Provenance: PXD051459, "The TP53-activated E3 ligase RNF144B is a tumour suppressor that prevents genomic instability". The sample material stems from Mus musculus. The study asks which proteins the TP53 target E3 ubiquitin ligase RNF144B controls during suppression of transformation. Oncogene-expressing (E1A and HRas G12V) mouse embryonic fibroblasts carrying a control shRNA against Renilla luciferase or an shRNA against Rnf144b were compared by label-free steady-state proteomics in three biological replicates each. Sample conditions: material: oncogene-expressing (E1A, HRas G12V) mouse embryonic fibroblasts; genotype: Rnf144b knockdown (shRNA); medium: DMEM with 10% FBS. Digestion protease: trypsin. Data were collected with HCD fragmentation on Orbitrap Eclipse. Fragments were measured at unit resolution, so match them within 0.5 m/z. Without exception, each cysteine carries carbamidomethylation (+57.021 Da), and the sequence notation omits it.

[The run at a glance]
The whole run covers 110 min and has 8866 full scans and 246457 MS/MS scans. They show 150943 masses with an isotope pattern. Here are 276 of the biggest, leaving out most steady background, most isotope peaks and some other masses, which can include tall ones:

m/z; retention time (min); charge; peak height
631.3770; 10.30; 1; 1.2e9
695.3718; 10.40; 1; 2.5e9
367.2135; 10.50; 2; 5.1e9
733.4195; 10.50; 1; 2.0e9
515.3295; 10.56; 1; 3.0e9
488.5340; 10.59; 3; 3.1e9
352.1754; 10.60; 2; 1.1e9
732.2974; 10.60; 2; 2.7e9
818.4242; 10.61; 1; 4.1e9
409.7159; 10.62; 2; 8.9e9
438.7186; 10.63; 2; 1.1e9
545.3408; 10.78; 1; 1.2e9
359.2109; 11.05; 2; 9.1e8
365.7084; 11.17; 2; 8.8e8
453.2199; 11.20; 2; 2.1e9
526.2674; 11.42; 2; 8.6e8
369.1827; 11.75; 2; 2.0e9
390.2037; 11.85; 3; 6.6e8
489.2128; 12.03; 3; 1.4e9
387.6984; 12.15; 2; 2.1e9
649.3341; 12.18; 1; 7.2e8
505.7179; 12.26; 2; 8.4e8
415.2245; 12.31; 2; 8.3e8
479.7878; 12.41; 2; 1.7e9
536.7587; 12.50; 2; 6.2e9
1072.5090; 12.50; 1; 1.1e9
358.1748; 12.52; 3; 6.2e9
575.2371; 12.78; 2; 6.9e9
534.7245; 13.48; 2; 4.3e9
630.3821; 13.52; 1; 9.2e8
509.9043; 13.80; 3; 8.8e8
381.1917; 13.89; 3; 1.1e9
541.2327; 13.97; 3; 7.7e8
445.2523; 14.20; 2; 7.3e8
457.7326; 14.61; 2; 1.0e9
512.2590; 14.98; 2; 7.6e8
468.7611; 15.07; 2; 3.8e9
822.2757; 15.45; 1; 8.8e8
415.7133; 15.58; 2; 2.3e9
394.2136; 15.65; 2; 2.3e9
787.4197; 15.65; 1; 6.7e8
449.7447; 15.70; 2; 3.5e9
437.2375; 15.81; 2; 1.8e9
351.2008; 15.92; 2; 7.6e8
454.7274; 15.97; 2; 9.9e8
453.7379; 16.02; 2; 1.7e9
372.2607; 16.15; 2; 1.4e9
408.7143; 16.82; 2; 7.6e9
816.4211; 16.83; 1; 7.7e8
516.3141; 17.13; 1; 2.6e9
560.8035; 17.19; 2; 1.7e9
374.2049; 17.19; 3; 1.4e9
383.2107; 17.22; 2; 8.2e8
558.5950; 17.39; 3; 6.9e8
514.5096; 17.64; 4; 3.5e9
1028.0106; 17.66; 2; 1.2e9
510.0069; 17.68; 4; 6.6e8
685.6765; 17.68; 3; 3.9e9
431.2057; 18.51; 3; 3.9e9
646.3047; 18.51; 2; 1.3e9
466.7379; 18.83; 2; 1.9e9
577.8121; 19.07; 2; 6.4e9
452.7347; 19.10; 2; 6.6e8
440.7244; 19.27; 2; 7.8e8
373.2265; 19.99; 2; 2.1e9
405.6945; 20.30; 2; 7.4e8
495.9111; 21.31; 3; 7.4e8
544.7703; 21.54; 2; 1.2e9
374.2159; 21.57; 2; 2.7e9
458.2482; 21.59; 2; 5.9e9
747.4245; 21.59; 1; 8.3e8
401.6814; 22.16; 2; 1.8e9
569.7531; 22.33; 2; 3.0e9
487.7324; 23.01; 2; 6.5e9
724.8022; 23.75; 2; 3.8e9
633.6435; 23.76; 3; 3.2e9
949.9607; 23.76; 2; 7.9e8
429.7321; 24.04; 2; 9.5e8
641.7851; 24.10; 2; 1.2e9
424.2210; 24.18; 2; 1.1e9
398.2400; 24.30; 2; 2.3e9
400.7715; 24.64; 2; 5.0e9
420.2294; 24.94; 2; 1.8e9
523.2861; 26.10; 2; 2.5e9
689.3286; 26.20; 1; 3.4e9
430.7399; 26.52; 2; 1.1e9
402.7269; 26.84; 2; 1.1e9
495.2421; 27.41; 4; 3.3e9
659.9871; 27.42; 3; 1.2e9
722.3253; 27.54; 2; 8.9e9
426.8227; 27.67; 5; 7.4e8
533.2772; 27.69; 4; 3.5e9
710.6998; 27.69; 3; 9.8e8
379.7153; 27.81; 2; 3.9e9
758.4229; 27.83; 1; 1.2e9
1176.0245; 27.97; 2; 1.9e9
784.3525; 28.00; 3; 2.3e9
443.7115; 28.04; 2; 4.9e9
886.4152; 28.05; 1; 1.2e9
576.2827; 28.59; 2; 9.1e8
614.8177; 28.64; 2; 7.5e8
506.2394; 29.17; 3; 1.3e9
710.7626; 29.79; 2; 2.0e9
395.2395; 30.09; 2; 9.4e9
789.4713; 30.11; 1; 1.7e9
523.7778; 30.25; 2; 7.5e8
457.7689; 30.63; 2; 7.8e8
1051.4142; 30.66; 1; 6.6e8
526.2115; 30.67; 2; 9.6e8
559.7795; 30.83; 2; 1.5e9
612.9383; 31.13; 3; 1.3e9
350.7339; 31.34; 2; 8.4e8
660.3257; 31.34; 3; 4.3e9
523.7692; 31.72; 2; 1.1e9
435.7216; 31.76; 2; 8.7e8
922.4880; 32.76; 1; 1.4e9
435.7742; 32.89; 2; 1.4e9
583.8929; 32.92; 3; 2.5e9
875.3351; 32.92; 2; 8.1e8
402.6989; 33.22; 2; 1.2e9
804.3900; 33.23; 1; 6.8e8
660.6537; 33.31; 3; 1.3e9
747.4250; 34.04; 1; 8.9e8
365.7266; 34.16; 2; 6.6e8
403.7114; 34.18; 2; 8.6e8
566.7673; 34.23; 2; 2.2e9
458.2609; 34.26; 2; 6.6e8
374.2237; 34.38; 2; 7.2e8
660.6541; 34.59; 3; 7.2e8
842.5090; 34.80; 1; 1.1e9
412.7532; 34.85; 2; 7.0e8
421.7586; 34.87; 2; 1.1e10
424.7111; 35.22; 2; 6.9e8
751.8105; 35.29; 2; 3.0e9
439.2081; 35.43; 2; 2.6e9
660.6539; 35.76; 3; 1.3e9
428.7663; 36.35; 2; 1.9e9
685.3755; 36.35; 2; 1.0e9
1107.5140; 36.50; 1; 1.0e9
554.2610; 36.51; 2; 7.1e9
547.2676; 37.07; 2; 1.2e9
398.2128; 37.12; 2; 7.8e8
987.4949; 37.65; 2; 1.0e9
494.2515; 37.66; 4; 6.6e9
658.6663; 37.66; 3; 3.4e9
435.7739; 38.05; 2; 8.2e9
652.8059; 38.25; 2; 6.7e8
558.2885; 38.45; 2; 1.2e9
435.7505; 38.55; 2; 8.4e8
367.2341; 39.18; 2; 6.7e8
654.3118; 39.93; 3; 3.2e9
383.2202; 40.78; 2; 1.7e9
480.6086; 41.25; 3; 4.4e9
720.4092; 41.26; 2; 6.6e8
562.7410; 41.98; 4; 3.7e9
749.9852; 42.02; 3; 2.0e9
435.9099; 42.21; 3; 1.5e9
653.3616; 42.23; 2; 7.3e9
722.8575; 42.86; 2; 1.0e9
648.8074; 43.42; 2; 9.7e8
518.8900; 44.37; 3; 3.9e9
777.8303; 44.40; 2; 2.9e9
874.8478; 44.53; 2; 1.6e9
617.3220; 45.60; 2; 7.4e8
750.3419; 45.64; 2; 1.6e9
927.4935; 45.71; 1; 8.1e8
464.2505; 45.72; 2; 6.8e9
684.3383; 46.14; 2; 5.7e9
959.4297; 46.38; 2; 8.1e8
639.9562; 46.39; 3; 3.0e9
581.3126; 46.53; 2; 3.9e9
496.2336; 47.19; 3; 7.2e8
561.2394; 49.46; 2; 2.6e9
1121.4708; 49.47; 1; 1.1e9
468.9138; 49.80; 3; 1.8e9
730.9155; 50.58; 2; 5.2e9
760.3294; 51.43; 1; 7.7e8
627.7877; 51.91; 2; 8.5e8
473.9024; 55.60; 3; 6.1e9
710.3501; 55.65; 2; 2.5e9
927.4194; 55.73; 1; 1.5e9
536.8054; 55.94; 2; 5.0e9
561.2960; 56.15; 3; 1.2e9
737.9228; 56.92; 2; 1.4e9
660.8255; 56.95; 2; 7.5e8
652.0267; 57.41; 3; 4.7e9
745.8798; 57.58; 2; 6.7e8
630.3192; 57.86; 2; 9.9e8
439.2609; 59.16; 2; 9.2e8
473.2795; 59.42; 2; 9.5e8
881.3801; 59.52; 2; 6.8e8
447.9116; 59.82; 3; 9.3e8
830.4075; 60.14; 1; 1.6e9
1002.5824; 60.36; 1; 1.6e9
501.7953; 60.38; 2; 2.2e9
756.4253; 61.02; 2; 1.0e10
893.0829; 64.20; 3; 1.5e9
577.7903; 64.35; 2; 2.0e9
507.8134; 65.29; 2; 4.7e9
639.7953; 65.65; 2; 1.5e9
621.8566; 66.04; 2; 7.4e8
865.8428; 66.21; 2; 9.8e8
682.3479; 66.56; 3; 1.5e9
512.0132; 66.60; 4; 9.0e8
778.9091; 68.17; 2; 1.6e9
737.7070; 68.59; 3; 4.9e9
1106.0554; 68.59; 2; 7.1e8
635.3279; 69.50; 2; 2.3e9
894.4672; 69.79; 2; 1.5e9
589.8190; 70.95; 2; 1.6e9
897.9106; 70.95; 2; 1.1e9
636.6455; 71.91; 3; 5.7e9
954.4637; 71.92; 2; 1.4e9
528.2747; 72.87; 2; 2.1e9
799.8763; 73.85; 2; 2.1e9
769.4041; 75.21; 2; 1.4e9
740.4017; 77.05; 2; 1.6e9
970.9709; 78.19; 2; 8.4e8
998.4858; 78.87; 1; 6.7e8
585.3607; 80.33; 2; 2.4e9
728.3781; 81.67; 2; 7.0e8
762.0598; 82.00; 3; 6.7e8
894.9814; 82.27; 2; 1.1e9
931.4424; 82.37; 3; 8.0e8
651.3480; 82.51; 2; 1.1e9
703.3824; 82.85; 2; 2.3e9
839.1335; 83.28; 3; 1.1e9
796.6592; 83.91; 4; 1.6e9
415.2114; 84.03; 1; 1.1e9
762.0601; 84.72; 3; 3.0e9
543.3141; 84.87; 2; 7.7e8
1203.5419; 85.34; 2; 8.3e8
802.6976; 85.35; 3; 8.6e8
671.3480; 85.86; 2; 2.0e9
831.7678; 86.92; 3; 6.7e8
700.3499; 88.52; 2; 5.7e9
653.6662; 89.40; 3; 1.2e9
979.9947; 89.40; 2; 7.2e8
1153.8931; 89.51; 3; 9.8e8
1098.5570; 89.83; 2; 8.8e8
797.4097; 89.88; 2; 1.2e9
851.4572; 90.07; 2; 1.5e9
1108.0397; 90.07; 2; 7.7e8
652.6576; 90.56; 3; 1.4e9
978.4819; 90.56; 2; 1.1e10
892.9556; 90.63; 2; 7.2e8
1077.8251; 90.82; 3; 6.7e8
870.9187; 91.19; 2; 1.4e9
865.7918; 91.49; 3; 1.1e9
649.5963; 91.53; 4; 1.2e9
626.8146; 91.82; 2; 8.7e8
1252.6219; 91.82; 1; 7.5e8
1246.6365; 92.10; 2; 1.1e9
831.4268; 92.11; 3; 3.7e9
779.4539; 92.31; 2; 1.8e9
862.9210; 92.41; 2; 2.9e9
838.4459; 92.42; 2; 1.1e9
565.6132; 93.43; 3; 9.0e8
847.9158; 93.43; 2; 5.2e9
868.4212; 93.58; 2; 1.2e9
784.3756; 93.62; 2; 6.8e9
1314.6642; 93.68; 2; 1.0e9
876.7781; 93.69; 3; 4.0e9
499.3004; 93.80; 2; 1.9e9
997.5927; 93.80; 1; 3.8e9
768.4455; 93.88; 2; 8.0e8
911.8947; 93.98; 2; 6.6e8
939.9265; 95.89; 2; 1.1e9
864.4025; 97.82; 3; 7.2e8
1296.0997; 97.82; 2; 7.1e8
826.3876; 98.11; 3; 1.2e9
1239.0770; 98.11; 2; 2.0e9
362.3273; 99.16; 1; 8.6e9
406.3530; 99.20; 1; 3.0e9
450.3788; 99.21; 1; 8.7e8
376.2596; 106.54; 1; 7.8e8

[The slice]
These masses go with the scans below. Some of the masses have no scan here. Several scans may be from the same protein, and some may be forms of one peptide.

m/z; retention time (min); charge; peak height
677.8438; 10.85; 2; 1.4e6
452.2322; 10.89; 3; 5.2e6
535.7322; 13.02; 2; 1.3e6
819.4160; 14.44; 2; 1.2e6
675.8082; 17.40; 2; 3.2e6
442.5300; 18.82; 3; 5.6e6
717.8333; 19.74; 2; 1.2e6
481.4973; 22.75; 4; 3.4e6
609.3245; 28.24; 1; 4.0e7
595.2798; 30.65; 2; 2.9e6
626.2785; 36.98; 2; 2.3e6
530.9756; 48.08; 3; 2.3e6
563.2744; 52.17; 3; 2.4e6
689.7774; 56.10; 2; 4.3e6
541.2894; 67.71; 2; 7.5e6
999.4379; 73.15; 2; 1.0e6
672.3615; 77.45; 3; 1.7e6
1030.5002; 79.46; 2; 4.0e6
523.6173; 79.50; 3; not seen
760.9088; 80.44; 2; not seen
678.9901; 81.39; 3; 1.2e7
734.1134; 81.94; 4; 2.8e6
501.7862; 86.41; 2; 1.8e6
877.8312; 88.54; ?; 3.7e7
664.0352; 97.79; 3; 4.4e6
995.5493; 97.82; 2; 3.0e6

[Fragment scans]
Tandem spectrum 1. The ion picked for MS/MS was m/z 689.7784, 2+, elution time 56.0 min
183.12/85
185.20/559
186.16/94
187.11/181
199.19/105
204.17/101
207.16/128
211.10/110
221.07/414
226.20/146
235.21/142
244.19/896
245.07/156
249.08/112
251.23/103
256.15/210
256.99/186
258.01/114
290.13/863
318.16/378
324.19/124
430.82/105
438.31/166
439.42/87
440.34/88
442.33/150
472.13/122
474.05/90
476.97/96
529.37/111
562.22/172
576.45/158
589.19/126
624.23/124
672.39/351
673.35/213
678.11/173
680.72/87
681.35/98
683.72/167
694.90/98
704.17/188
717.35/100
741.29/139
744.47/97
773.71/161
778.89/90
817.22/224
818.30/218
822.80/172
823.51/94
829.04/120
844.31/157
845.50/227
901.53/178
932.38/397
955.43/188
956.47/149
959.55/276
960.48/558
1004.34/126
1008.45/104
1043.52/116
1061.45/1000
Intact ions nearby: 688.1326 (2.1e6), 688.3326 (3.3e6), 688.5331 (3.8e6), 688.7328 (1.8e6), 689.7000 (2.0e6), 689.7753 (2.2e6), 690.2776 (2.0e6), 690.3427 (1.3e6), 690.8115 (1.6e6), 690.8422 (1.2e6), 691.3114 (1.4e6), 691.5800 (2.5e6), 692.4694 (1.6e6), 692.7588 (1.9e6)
Suggested sequence: MWEDLDDDDPK
Chance of being right: 99%
Protein: WD repeat and HMG-box DNA-binding protein 1 (Wdhd1, P59328)
Ions assigned:
ion	m/z
y2	244.19
y5	589.19
y6	704.17
y8	932.38
y9	1061.45
y10++	624.23
b2	318.16
b4	562.22
y2-H2O	226.20
a2	290.13
parent-H2O++	680.72

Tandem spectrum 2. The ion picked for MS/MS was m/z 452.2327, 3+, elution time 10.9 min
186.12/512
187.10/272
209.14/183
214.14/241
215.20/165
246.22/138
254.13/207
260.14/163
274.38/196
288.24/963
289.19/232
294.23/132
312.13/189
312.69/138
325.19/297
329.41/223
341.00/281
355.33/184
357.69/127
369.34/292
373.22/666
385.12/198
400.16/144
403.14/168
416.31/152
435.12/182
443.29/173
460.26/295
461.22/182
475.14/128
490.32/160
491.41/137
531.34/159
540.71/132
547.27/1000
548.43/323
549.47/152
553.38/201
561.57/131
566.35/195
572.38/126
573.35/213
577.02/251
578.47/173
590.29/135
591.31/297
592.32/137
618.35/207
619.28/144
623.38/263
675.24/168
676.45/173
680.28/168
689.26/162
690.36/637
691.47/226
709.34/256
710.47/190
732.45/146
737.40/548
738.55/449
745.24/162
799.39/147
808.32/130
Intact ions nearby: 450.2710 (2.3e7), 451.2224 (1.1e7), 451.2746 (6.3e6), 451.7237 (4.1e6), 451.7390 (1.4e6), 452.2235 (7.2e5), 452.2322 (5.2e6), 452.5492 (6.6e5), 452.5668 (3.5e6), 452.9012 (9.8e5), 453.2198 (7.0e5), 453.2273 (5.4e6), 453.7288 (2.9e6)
Suggested sequence: RPAPSGGGGASGDLR
Chance of being right: 99%
Protein: mRNA decay activator protein ZFP36L2 (Zfp36l2, P23949)
Ions assigned:
ion	m/z
y2	288.24
y4	460.26
y5	547.27
y6	618.35
y8	732.45
b2	254.13
b3	325.19
b6	566.35
b7	623.38
b7++	312.13
b8	680.28
b9	737.40
b9++	369.34
b10	808.32
y5 M+1	548.43

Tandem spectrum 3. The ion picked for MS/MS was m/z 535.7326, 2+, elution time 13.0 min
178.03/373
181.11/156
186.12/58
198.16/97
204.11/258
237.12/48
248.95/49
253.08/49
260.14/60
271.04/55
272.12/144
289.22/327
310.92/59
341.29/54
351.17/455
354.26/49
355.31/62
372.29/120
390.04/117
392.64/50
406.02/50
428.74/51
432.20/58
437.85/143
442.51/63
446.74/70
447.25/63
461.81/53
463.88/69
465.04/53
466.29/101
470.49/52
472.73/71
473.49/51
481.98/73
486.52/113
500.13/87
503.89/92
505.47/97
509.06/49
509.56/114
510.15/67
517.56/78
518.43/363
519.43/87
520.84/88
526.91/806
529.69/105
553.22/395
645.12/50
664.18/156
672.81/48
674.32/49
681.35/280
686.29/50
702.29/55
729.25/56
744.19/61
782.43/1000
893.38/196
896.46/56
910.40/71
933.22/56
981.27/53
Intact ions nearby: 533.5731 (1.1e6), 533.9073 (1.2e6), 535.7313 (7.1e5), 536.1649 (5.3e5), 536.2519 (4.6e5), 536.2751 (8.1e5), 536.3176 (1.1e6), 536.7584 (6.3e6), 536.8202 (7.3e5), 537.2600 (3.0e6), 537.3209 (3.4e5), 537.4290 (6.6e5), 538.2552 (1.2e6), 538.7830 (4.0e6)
Suggested sequence: CQTQSDFGK
Chance of being right: 99%
Protein: Maternal embryonic leucine zipper kinase (Melk, Q61846)
Ions assigned:
ion	m/z
y2	204.11
y3	351.17
y4	466.29
y5	553.22
y6	681.35
y6++	341.29
y7	782.43
y8	910.40
b2	289.22
b3	390.04
b4	518.43
y2-H2O	186.12
y8-NH3	893.38
b2-H2O	271.04
b2-NH3	272.12
b3-H2O	372.29
b4-H2O	500.13
b6-H2O	702.29
parent-H2O++	526.91
b4 M+1	519.43

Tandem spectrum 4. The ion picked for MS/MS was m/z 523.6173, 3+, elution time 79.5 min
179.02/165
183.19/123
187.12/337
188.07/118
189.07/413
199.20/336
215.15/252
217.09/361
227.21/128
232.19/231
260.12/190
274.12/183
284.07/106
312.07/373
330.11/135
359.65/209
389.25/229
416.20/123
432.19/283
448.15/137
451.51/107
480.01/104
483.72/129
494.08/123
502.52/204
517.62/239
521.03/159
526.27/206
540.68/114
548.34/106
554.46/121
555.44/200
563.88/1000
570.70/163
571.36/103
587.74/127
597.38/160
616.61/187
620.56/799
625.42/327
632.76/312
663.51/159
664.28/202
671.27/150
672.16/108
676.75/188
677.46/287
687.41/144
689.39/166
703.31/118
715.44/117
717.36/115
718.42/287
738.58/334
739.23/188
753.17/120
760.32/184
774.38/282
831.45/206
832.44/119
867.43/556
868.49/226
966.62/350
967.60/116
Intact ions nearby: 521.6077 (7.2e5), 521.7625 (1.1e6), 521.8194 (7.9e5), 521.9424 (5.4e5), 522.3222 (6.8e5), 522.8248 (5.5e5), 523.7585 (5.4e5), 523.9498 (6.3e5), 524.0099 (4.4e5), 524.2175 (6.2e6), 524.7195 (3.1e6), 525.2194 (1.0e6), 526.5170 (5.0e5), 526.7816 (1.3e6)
Suggested sequence: DTLLCVEIVHELK
Chance of being right: 99%
Protein: Cap-specific mRNA (nucleoside-2'-O-)-methyltransferase 1 (Cmtr1, Q9DBC3)
Ions assigned:
ion	m/z
y2	260.12
y3	389.25
y4	526.27
y5	625.42
y6	738.58
y7	867.43
y8	966.62
y8++	483.72
y9++	563.88
y10++	620.56
b2	217.09
b3	330.11
b7	831.45
b7++	416.20
b2-H2O	199.20
a2	189.07
b7 M+1	832.44
y7 M+1	868.49
y8 M+1	967.60

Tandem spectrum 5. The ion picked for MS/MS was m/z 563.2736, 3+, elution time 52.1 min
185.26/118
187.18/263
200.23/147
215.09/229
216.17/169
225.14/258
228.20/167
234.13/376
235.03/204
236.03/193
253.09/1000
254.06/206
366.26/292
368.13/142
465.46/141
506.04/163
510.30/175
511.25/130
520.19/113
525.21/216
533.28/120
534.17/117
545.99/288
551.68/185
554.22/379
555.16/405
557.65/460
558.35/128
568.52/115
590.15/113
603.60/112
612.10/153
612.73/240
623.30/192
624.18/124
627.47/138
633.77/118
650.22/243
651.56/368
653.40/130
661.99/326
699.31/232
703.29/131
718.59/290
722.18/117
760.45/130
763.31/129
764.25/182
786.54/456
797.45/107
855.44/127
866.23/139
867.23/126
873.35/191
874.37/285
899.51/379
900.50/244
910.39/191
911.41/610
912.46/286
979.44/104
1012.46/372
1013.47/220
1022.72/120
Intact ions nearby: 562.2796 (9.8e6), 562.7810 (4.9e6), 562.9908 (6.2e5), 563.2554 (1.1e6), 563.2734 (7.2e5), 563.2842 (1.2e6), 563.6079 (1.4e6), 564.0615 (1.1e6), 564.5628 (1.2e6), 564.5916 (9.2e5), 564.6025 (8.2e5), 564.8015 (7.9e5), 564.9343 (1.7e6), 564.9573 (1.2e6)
Suggested sequence: DHLVN[Deamidated]AYNHLFESK
Chance of being right: 65%
Not ruled out: DHLVNAYN[Deamidated]HLFESK - 20%
The site of the modification is ambiguous.
Protein: Peptidyl-prolyl cis-trans isomerase FKBP3 (Fkbp3, Q62446)
Ions assigned, taking the likeliest candidate:
ion	m/z
y2	234.13
y4	510.30
y5	623.30
y6	760.45
y7	874.37
y9++	555.16
y11++	661.99
y12++	718.59
b2	253.09
b3	366.26
b9++	533.28
b10++	590.15
a2	225.14
parent-H2O+++	557.65

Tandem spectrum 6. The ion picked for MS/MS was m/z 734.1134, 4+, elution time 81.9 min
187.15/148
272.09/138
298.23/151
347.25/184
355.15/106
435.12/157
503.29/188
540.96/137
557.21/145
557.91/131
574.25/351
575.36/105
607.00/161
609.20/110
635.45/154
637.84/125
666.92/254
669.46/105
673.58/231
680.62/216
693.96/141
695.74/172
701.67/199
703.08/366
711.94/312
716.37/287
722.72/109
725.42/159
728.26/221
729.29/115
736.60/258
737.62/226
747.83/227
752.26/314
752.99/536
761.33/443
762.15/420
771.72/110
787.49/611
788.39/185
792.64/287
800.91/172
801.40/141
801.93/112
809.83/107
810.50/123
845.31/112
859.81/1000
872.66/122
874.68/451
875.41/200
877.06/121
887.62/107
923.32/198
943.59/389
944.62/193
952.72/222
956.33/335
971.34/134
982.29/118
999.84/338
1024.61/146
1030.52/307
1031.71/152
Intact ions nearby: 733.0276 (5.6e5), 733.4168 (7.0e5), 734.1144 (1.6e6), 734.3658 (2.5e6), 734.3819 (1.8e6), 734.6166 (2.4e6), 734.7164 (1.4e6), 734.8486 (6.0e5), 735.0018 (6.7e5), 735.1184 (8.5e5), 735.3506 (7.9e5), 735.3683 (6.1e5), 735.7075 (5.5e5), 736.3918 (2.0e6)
Suggested sequence: CHGWVLGEHGDSSVPVWSGVNVAGVSLK
Chance of being right: 99%
Protein: L-lactate dehydrogenase A chain (Ldha, P06151)
Ions assigned:
ion	m/z
y3	347.25
y5	503.29
y6	574.25
y7	673.58
y8	787.49
y10	943.59
y11	1030.52
b2	298.23
b3	355.15
b13++	711.94
b14++	761.33
b15++	809.83
b16++	859.81
b17++	952.72
b19++	1024.61
b14-H2O++	752.26
y6 M+1	575.36
y8 M+1	788.39
y10 M+1	944.62
y11 M+1	1031.71

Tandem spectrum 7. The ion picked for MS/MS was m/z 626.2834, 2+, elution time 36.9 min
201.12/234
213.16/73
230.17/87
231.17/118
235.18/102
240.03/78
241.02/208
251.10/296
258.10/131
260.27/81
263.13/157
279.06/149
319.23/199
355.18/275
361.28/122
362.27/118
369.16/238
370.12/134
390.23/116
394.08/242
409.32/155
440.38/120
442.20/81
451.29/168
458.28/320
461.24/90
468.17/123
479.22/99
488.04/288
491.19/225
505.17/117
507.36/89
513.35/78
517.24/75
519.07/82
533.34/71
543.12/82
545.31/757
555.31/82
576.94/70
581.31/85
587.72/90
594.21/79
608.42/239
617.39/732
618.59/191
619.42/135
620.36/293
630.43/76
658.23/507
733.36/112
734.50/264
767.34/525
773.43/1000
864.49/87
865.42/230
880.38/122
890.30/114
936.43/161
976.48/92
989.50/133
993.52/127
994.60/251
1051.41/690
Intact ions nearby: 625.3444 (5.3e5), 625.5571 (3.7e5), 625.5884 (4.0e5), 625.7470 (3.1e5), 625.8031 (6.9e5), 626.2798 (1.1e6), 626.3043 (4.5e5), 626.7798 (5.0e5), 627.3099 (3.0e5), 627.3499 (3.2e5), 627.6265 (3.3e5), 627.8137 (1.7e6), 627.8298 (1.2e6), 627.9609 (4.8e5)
Suggested sequence: QENLFEGDSGR
Chance of being right: 99%
Protein: Tetratricopeptide repeat protein 27 (Ttc27, Q8CD92)
Ions assigned:
ion	m/z
y3	319.23
y5	491.19
y6	620.36
y7	767.34
y8	880.38
y9	994.60
b2	258.10
y9-H2O	976.48
b2-H2O	240.03
b2-NH3	241.02
b3-NH3	355.18
b4-NH3	468.17
a2	230.17
parent-H2O++	617.39

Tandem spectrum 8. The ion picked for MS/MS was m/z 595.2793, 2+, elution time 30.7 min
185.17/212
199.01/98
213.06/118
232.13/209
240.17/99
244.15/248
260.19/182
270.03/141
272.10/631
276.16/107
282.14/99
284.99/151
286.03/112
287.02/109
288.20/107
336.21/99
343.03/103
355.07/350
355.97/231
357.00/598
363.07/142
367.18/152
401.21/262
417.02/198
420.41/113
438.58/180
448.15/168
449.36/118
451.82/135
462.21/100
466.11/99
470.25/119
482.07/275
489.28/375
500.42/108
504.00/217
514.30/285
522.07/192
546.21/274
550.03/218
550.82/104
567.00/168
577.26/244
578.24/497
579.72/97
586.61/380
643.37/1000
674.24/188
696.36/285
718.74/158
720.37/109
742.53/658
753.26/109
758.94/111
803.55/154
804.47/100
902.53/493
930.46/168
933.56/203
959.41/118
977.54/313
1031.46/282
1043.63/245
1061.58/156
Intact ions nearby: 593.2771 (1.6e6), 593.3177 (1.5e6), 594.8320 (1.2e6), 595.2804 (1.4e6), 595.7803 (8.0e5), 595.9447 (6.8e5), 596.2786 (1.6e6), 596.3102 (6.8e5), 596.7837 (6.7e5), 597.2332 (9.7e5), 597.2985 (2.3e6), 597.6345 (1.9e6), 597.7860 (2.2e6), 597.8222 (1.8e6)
Suggested sequence: ASECVEIEPR
Chance of being right: 99%
Protein: E3 ubiquitin-protein ligase RAD18 (Rad18, Q9QXK2)
Ions assigned:
ion	m/z
y2	272.10
y3	401.21
y4	514.30
y5	643.37
y6	742.53
y7	902.53
y7++	451.82
y8	1031.46
b4	448.15
b3-H2O	270.03
a3	260.19
parent-H2O++	586.61

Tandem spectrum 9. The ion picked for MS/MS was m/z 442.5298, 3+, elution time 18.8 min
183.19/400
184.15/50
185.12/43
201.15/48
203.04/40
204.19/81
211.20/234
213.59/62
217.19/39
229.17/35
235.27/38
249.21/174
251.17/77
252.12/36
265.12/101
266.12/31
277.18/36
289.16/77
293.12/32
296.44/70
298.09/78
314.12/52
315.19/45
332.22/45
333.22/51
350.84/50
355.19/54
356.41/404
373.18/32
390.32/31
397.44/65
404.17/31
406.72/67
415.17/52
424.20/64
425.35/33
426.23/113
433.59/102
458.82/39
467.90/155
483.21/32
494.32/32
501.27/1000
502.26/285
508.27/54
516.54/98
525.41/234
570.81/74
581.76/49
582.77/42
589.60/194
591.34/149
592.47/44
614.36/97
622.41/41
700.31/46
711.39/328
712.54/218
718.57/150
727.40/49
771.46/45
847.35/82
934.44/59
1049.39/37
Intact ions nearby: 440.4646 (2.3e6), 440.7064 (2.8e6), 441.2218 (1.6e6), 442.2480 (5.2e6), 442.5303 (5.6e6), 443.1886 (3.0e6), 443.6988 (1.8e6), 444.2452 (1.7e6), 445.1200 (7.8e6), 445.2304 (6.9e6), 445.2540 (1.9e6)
Suggested sequence: YLDSEEYHNR
Chance of being right: 99%
Protein: Small ribosomal subunit protein mS40 (Mrps18b, Q99N84)
Ions assigned:
ion	m/z
y2	289.16
y3	426.23
y3++	213.59
y6	847.35
y6++	424.20
y7	934.44
y7++	467.90
y8	1049.39
y8++	525.41
y9++	581.76
b2	277.18
y5-H2O	700.31
a2	249.21

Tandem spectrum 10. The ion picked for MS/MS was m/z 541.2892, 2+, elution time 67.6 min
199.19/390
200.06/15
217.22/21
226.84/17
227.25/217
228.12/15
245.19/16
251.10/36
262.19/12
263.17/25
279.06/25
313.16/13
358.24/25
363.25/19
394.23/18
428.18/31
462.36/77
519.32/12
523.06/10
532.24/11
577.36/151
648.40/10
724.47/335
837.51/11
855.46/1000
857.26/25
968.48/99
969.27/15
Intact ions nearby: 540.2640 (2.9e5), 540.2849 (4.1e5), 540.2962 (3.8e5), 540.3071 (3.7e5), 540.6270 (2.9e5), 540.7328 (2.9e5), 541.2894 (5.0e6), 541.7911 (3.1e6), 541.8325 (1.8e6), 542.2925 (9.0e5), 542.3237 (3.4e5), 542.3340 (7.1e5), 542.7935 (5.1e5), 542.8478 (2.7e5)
Suggested sequence: IIMFDVTSR
Chance of being right: 99%
Protein: GTP-binding nuclear protein Ran (Ran, P62827) (or a close relative)
Ions assigned:
ion	m/z
y2	262.19
y3	363.25
y4	462.36
y5	577.36
y6	724.47
y7	855.46
y7++	428.18
y8	968.48
b2	227.25
b3	358.24
a2	199.19

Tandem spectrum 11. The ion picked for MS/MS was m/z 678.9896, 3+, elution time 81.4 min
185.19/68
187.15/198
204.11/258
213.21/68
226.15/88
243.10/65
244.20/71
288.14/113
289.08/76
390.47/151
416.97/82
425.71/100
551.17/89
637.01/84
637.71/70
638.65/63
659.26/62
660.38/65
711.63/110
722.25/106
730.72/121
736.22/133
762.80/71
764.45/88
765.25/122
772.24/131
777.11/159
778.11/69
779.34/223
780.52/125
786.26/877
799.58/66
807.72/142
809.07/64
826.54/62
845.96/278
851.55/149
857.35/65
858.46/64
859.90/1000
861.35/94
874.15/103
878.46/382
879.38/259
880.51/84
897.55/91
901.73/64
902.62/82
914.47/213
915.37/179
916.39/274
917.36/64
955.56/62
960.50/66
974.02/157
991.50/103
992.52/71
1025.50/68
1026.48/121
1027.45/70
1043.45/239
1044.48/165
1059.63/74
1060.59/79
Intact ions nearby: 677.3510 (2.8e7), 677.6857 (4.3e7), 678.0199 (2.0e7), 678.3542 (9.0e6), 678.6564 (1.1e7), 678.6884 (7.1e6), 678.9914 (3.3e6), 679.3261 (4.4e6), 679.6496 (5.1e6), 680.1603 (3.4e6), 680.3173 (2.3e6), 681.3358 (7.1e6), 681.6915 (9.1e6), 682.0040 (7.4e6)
Suggested sequence: none found

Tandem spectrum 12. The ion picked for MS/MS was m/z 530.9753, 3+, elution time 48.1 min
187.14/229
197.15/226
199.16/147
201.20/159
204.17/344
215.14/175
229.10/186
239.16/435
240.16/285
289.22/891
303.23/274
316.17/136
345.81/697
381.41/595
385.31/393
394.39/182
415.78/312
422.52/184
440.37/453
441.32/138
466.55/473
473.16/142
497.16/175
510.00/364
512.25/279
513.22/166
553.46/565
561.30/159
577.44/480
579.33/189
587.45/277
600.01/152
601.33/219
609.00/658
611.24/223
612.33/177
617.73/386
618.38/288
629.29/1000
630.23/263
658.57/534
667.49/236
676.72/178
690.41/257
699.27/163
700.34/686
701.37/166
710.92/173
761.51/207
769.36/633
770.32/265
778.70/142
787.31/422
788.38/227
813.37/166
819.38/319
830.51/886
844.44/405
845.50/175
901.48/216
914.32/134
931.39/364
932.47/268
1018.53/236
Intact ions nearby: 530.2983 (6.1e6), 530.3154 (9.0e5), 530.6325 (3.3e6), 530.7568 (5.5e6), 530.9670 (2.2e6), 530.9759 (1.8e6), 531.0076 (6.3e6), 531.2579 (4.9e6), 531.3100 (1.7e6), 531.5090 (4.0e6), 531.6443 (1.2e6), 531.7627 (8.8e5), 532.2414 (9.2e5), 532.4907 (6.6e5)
Suggested sequence: RVLAHLAPLFDNPK
Chance of being right: 90%
Protein: Integrator complex subunit 3 (Ints3, Q7TPD0)
Ions assigned:
ion	m/z
y4	473.16
y7	830.51
y7++	415.78
y8	901.48
b4	440.37
b5	577.44
b5++	289.22
b6	690.41
b6++	345.81
b7	761.51
b7++	381.41
b11++	617.73
b4 M+1	441.32

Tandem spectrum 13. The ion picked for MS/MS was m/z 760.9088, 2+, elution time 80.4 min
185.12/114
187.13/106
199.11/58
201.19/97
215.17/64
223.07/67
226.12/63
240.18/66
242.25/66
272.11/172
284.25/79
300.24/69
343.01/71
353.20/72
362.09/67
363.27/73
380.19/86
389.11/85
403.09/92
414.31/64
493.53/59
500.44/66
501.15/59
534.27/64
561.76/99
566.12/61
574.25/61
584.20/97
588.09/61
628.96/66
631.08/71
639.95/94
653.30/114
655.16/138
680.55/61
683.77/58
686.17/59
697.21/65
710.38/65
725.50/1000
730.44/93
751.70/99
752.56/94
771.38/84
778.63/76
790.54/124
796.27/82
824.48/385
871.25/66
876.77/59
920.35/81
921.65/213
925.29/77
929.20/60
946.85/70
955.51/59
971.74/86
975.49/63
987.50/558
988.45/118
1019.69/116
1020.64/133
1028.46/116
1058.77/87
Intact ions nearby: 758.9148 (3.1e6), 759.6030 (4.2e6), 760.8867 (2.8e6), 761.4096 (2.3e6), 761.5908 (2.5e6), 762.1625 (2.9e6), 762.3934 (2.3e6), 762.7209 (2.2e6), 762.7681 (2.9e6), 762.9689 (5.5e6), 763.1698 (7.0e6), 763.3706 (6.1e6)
Suggested sequence: GLLSYYVPQVEPR
Chance of being right: 99%
Protein: Small ribosomal subunit protein mS40 (Mrps18b, Q99N84)
Ions assigned:
ion	m/z
y2	272.11
y4	500.44
y6	725.50
y6++	363.27
y7	824.48
y8	987.50
b3	284.25
b5	534.27
b6	697.21
b7	796.27
b4-H2O	353.20
parent-H2O++	751.70
y8 M+1	988.45

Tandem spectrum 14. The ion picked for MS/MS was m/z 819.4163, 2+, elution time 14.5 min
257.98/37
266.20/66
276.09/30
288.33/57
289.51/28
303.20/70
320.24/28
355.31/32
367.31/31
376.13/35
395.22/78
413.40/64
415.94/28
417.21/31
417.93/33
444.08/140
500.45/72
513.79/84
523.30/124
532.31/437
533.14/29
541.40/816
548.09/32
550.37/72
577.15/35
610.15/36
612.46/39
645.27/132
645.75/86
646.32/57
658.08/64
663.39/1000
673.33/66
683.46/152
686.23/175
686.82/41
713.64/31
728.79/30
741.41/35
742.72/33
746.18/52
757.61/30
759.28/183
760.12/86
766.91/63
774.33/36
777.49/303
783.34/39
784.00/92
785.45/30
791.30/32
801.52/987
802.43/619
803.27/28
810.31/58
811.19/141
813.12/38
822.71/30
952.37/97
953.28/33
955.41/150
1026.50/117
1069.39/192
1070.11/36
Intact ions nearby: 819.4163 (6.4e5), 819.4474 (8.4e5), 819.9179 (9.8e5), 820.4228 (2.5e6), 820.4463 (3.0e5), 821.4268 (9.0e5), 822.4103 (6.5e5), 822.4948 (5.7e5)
Suggested sequence: RQSATAAPGDAAPPAEK
Chance of being right: 99%
Protein: Serine/threonine-protein phosphatase 1 regulatory subunit 10 (Ppp1r10, Q80W00)
Ions assigned:
ion	m/z
y2	276.09
y4	444.08
y5	541.40
y6	612.46
y7	683.46
y10	952.37
b7	686.23
b8	783.34
b10	955.41
b11	1026.50
b11++	513.79
y5-H2O	523.30
parent-NH3++	811.19
y10 M+1	953.28

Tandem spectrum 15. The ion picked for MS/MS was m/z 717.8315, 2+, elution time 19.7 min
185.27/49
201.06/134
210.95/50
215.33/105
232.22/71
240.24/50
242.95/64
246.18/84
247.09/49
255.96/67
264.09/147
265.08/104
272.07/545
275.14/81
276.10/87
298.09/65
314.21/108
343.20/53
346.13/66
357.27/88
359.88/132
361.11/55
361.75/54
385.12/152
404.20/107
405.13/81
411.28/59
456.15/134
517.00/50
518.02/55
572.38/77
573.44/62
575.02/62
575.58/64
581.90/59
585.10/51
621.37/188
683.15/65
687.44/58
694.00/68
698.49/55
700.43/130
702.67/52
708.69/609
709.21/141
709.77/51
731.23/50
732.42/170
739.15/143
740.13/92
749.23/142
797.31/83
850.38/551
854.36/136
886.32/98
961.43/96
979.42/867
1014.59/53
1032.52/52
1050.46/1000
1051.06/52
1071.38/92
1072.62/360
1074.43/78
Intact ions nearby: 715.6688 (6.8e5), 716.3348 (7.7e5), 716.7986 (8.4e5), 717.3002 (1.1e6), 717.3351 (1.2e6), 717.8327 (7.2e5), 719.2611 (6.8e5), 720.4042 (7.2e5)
Suggested sequence: AAELAETQSEEEK
Chance of being right: 99%
Protein: WD repeat and HMG-box DNA-binding protein 1 (Wdhd1, P59328)
Ions assigned:
ion	m/z
y2	276.10
y3	405.13
y5	621.37
y6	749.23
y7	850.38
y8	979.42
y9	1050.46
b3	272.07
b4	385.12
b5	456.15
y6-H2O	731.23
y8-H2O	961.43
y9-H2O	1032.52
b8-NH3	797.31
a4	357.27
parent-H2O++	708.69

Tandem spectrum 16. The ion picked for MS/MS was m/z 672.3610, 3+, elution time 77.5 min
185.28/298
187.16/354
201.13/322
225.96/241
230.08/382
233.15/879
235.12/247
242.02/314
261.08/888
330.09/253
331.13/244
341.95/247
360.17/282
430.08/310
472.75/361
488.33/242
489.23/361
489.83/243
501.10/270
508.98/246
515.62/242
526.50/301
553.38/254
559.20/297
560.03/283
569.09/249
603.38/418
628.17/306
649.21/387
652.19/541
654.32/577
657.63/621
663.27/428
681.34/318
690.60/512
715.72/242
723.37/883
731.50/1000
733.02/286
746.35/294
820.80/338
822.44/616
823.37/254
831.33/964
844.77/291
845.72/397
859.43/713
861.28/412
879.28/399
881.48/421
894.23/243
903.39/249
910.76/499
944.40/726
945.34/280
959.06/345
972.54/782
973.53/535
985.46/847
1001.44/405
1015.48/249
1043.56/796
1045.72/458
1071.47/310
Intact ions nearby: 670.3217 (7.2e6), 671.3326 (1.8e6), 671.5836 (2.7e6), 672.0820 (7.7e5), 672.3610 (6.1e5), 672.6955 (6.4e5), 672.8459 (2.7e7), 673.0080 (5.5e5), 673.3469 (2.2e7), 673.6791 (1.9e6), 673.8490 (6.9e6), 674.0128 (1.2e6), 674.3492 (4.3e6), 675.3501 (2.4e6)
Suggested sequence: RTVNMDNLVLQQVLESR
Chance of being right: 90%
Protein: Gasdermin-E (Gsdme, Q9Z2D3)
Ions assigned:
ion	m/z
y5	603.38
y6	731.50
y7	859.43
y8	972.54
y9	1071.47
y15++	879.28
b7	831.33
b8	944.40
b8++	472.75
b9	1043.56
a2	230.08
b8 M+1	945.34
y8 M+1	973.53

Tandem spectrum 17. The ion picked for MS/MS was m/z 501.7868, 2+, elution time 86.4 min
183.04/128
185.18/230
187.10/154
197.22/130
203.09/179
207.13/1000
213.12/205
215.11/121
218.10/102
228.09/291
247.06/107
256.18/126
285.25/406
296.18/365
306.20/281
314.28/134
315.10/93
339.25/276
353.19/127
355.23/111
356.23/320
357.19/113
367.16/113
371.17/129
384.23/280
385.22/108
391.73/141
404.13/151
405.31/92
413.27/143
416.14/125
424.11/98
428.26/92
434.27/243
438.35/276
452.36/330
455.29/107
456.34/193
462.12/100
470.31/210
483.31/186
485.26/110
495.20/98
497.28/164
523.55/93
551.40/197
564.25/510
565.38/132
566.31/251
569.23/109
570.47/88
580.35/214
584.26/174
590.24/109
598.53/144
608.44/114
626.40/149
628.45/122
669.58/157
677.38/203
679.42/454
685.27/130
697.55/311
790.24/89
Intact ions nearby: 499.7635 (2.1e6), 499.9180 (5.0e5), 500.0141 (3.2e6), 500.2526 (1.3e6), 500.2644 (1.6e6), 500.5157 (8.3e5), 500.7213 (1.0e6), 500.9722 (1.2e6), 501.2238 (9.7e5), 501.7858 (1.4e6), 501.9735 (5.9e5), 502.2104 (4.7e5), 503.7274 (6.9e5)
Suggested sequence: ITVVGVGAVGM
Chance of being right: 99%
Protein: L-lactate dehydrogenase A chain (Ldha, P06151)
Ions assigned:
ion	m/z
y2	207.13
y3	306.20
y5	434.27
y7	590.24
b2	215.11
b3	314.28
b4	413.27
b5	470.31
b7	626.40
b8	697.55
b2-H2O	197.22
b3-H2O	296.18
b5-H2O	452.36
b6-H2O	551.40
b7-H2O	608.44
b8-H2O	679.42
a2	187.10

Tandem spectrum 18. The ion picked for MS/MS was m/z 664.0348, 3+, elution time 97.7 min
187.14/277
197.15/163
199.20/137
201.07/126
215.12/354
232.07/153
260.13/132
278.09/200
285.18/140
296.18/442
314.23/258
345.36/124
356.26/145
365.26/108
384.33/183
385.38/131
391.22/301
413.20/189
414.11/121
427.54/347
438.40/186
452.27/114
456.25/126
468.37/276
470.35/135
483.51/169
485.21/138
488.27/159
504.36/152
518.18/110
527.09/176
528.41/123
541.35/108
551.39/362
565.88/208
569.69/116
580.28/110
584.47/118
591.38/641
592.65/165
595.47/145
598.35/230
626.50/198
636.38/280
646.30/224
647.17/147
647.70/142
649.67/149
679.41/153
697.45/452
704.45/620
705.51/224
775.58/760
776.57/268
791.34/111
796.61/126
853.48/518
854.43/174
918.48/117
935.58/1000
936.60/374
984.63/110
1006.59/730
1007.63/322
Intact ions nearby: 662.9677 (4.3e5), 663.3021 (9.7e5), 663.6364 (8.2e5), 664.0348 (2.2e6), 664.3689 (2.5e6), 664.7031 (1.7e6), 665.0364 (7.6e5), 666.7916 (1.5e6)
Relative to scan 17, this peptide measures about 987.52 Da heavier. Recurring here: scan 17's b2, b3, b4, b5, b7 and b8.
Suggested sequence: ITVVGVGAVGMACAISILMK
Chance of being right: 99%
Protein: L-lactate dehydrogenase A chain (Ldha, P06151)
Ions assigned:
ion	m/z
y2	278.09
y3	391.22
y4	504.36
y5	591.38
y6	704.45
y7	775.58
y8	935.58
y8++	468.37
y9	1006.59
y12++	647.70
b2	215.12
b3	314.23
b4	413.20
b5	470.35
b7	626.50
b8	697.45
b9	796.61
b10	853.48
b10++	427.54
b11	984.63
b12++	528.41
y2-H2O	260.13
y8-NH3	918.48
b2-H2O	197.15
b5-H2O	452.27
b6-H2O	551.39
b8-H2O	679.41
a2	187.14
a6	541.35
b3-H2O or y5++	296.18
y6 M+1	705.51
y7 M+1	776.57
b10 M+1	854.43
y8 M+1	936.60
y9 M+1	1007.63

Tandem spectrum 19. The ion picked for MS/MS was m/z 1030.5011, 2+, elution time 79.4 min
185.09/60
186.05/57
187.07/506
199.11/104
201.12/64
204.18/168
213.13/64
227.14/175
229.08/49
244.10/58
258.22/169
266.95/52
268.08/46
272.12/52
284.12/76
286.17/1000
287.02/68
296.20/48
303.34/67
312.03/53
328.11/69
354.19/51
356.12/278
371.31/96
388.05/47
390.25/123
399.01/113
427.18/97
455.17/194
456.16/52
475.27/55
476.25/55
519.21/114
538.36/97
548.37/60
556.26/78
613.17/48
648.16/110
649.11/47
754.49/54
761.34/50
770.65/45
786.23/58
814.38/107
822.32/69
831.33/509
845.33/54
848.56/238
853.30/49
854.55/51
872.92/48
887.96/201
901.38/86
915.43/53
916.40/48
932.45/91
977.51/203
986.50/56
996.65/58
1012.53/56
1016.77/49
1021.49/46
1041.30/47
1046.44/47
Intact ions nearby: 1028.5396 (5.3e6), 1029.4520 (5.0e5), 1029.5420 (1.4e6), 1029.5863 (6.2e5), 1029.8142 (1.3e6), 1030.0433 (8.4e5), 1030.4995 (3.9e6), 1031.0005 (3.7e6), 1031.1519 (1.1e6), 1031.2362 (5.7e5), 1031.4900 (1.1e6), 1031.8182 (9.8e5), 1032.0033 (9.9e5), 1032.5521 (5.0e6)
Suggested sequence: GEVLPEEVTEESLEESVGK
Chance of being right: 99%
Protein: Integrator complex subunit 3 (Ints3, Q7TPD0)
Ions assigned:
ion	m/z
y2	204.18
y3	303.34
y4	390.25
y5	519.21
y7	761.34
y8	848.56
y9	977.51
y15++	831.33
y16++	887.96
b2	187.07
b3	286.17
b7	754.49
a3	258.22
a4	371.31
parent-H2O++	1021.49

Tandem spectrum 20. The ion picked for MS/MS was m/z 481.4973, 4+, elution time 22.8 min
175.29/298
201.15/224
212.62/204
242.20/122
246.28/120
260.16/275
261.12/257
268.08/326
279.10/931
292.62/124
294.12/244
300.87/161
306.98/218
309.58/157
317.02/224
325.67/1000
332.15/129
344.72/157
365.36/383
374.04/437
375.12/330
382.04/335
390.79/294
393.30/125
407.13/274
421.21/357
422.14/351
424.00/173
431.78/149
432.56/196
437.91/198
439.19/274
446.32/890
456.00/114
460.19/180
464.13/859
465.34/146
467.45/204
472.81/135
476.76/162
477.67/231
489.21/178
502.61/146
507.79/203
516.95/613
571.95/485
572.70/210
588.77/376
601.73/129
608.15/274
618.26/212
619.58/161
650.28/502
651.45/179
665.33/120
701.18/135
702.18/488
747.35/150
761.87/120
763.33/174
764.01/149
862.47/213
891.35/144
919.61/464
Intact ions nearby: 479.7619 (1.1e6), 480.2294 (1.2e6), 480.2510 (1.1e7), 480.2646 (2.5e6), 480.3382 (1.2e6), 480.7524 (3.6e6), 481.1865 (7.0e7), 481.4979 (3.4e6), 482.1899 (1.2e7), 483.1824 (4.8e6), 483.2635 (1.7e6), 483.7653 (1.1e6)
Suggested sequence: RHLQDLQLGDEEDARK
Chance of being right: 99%
Protein: MKIAA0187 protein (Bms1, Q6ZQH0)
Ions assigned:
ion	m/z
y3	374.04
y4	489.21
y5	618.26
y6	747.35
y7	862.47
y7++	431.78
y8	919.61
y8++	460.19
y9++	516.95
b2	294.12
b3	407.13
b4++	268.08
b5	650.28
b5++	325.67
b6	763.33
b7	891.35
b7++	446.32
b10++	588.77
b5 M+1	651.45

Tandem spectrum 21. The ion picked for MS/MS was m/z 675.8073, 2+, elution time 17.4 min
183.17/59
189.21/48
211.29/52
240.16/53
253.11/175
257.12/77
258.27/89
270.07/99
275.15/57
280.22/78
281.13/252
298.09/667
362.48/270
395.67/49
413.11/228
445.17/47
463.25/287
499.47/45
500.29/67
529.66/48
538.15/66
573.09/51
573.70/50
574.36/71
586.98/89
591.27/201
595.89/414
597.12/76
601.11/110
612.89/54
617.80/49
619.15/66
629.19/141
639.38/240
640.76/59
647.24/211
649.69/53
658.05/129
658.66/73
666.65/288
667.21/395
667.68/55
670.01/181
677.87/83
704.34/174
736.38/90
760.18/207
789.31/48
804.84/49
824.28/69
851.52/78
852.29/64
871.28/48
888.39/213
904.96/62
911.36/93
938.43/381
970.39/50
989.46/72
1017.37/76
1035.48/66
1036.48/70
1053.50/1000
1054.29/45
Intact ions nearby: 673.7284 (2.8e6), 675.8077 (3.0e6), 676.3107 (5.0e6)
Suggested sequence: CHDSFIQTSQK
Chance of being right: 99%
Protein: Protein S100-A11 (S100a11, P50543)
Ions assigned:
ion	m/z
y2	275.15
y4	463.25
y5	591.27
y6	704.34
y7	851.52
y8	938.43
y9	1053.50
y10++	595.89
b2	298.09
b3	413.11
b4	500.29
b5	647.24
b6	760.18
b7	888.39
b8	989.46
y2-H2O	257.12
y5-NH3	574.36
y9-H2O	1035.48
y9-NH3	1036.48
y10-H2O++	586.98
b2-H2O	280.22
b5-H2O	629.19
b7-NH3	871.28
a2	270.07
parent-H2O++	667.21

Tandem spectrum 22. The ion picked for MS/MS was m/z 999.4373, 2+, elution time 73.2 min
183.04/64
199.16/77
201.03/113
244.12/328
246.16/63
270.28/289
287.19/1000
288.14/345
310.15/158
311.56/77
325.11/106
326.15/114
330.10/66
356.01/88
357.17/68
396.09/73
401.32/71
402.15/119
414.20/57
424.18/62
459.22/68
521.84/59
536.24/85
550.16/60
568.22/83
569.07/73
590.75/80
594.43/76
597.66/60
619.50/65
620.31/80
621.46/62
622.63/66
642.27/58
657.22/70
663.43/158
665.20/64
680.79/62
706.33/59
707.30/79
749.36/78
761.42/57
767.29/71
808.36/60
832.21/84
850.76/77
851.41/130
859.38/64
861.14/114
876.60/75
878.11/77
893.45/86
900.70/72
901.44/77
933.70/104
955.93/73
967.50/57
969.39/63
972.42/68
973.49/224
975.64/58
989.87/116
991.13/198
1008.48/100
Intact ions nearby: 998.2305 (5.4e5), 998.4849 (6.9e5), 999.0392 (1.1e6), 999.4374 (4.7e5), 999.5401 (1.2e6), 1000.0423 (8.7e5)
Suggested sequence: AEETSTMEEDRVPVICM selected as M+1
Chance of being right: 40%
Protein: Repressor of RNA polymerase III transcription MAF1 homolog (Maf1, Q9D0U6), if the peptide is right
Ions assigned:
ion	m/z
y2	310.15
b2	201.03
b3	330.10
b9	1008.48
b2-H2O	183.04
a8	851.41
parent-H2O++	989.87

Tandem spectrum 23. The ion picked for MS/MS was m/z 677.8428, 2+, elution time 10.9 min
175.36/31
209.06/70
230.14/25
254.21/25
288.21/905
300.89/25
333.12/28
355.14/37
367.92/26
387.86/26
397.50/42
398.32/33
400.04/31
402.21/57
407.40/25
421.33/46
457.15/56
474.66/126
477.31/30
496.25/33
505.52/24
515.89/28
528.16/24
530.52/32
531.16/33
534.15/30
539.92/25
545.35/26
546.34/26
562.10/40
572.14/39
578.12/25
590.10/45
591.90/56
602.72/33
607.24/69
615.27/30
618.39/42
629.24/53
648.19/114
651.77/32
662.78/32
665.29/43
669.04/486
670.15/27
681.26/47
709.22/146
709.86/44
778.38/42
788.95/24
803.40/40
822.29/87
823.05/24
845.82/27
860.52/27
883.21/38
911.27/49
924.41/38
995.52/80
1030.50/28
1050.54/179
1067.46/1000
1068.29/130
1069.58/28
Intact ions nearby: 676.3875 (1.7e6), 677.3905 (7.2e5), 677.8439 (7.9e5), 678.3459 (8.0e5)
The same neutral mass as scan 2, at another charge and at about the same time. Recurring here: that scan's b2, y2 and y6.
Suggested sequence: RPAPSGGGGASGDLR
Chance of being right: 75%
Protein: mRNA decay activator protein ZFP36L2 (Zfp36l2, P23949), if the peptide is right
Ions assigned:
ion	m/z
y2	288.21
y6	618.39
y12	1030.50
b2	254.21
b13	1067.46
b13-NH3	1050.54
parent-H2O++	669.04
b13 M+1	1068.29

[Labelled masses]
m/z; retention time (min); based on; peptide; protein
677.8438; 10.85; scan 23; RPAPSGGGGASGDLR (uncertain); Zfp36l2, if the peptide is right
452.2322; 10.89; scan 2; RPAPSGGGGASGDLR; Zfp36l2
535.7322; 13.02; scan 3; CQTQSDFGK; Melk
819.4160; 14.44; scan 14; RQSATAAPGDAAPPAEK; Ppp1r10
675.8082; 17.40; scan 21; CHDSFIQTSQK; S100a11
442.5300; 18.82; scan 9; YLDSEEYHNR; Mrps18b
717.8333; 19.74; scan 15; AAELAETQSEEEK; Wdhd1
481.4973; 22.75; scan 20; RHLQDLQLGDEEDARK; Bms1
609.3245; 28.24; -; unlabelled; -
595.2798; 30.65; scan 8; ASECVEIEPR; Rad18
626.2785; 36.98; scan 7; QENLFEGDSGR; Ttc27
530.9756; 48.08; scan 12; RVLAHLAPLFDNPK; Ints3
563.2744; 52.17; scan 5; DHLVN[Deamidated]AYNHLFESK (site uncertain); Fkbp3
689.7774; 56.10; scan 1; MWEDLDDDDPK; Wdhd1
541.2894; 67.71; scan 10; IIMFDVTSR; Ran (or a close relative)
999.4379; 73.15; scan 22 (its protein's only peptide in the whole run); AEETSTMEEDRVPVICM selected as M+1 (only a guess); Maf1, if the peptide is right (rests on one peptide)
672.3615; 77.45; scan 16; RTVNMDNLVLQQVLESR; Gsdme
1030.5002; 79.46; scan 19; GEVLPEEVTEESLEESVGK; Ints3
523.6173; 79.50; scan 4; DTLLCVEIVHELK; Cmtr1
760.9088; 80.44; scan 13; GLLSYYVPQVEPR; Mrps18b
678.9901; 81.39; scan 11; unlabelled; -
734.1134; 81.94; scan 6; CHGWVLGEHGDSSVPVWSGVNVAGVSLK; Ldha
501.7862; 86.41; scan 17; ITVVGVGAVGM; Ldha
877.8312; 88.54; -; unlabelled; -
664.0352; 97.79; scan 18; ITVVGVGAVGMACAISILMK; Ldha
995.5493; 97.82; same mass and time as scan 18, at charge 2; ITVVGVGAVGMACAISILMK; Ldha

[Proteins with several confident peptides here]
- Scans 1 and 15: 2 peptides of WD repeat and HMG-box DNA-binding protein 1 (Wdhd1, P59328). These scans cover residues 39-49 and 813-825 of its 1117 residues.
- Scans 6, 17 and 18: 3 peptides of L-lactate dehydrogenase A chain (Ldha, P06151). These scans cover residues 23-42 and 185-212 of its 332 residues.
- Scans 9 and 13: 2 peptides of Small ribosomal subunit protein mS40 (Mrps18b, Q99N84). These scans cover residues 56-65 and 159-171 of its 254 residues.
- Scans 12 and 19: 2 peptides of Integrator complex subunit 3 (Ints3, Q7TPD0). These scans cover residues 466-479 and 631-649 of its 1041 residues.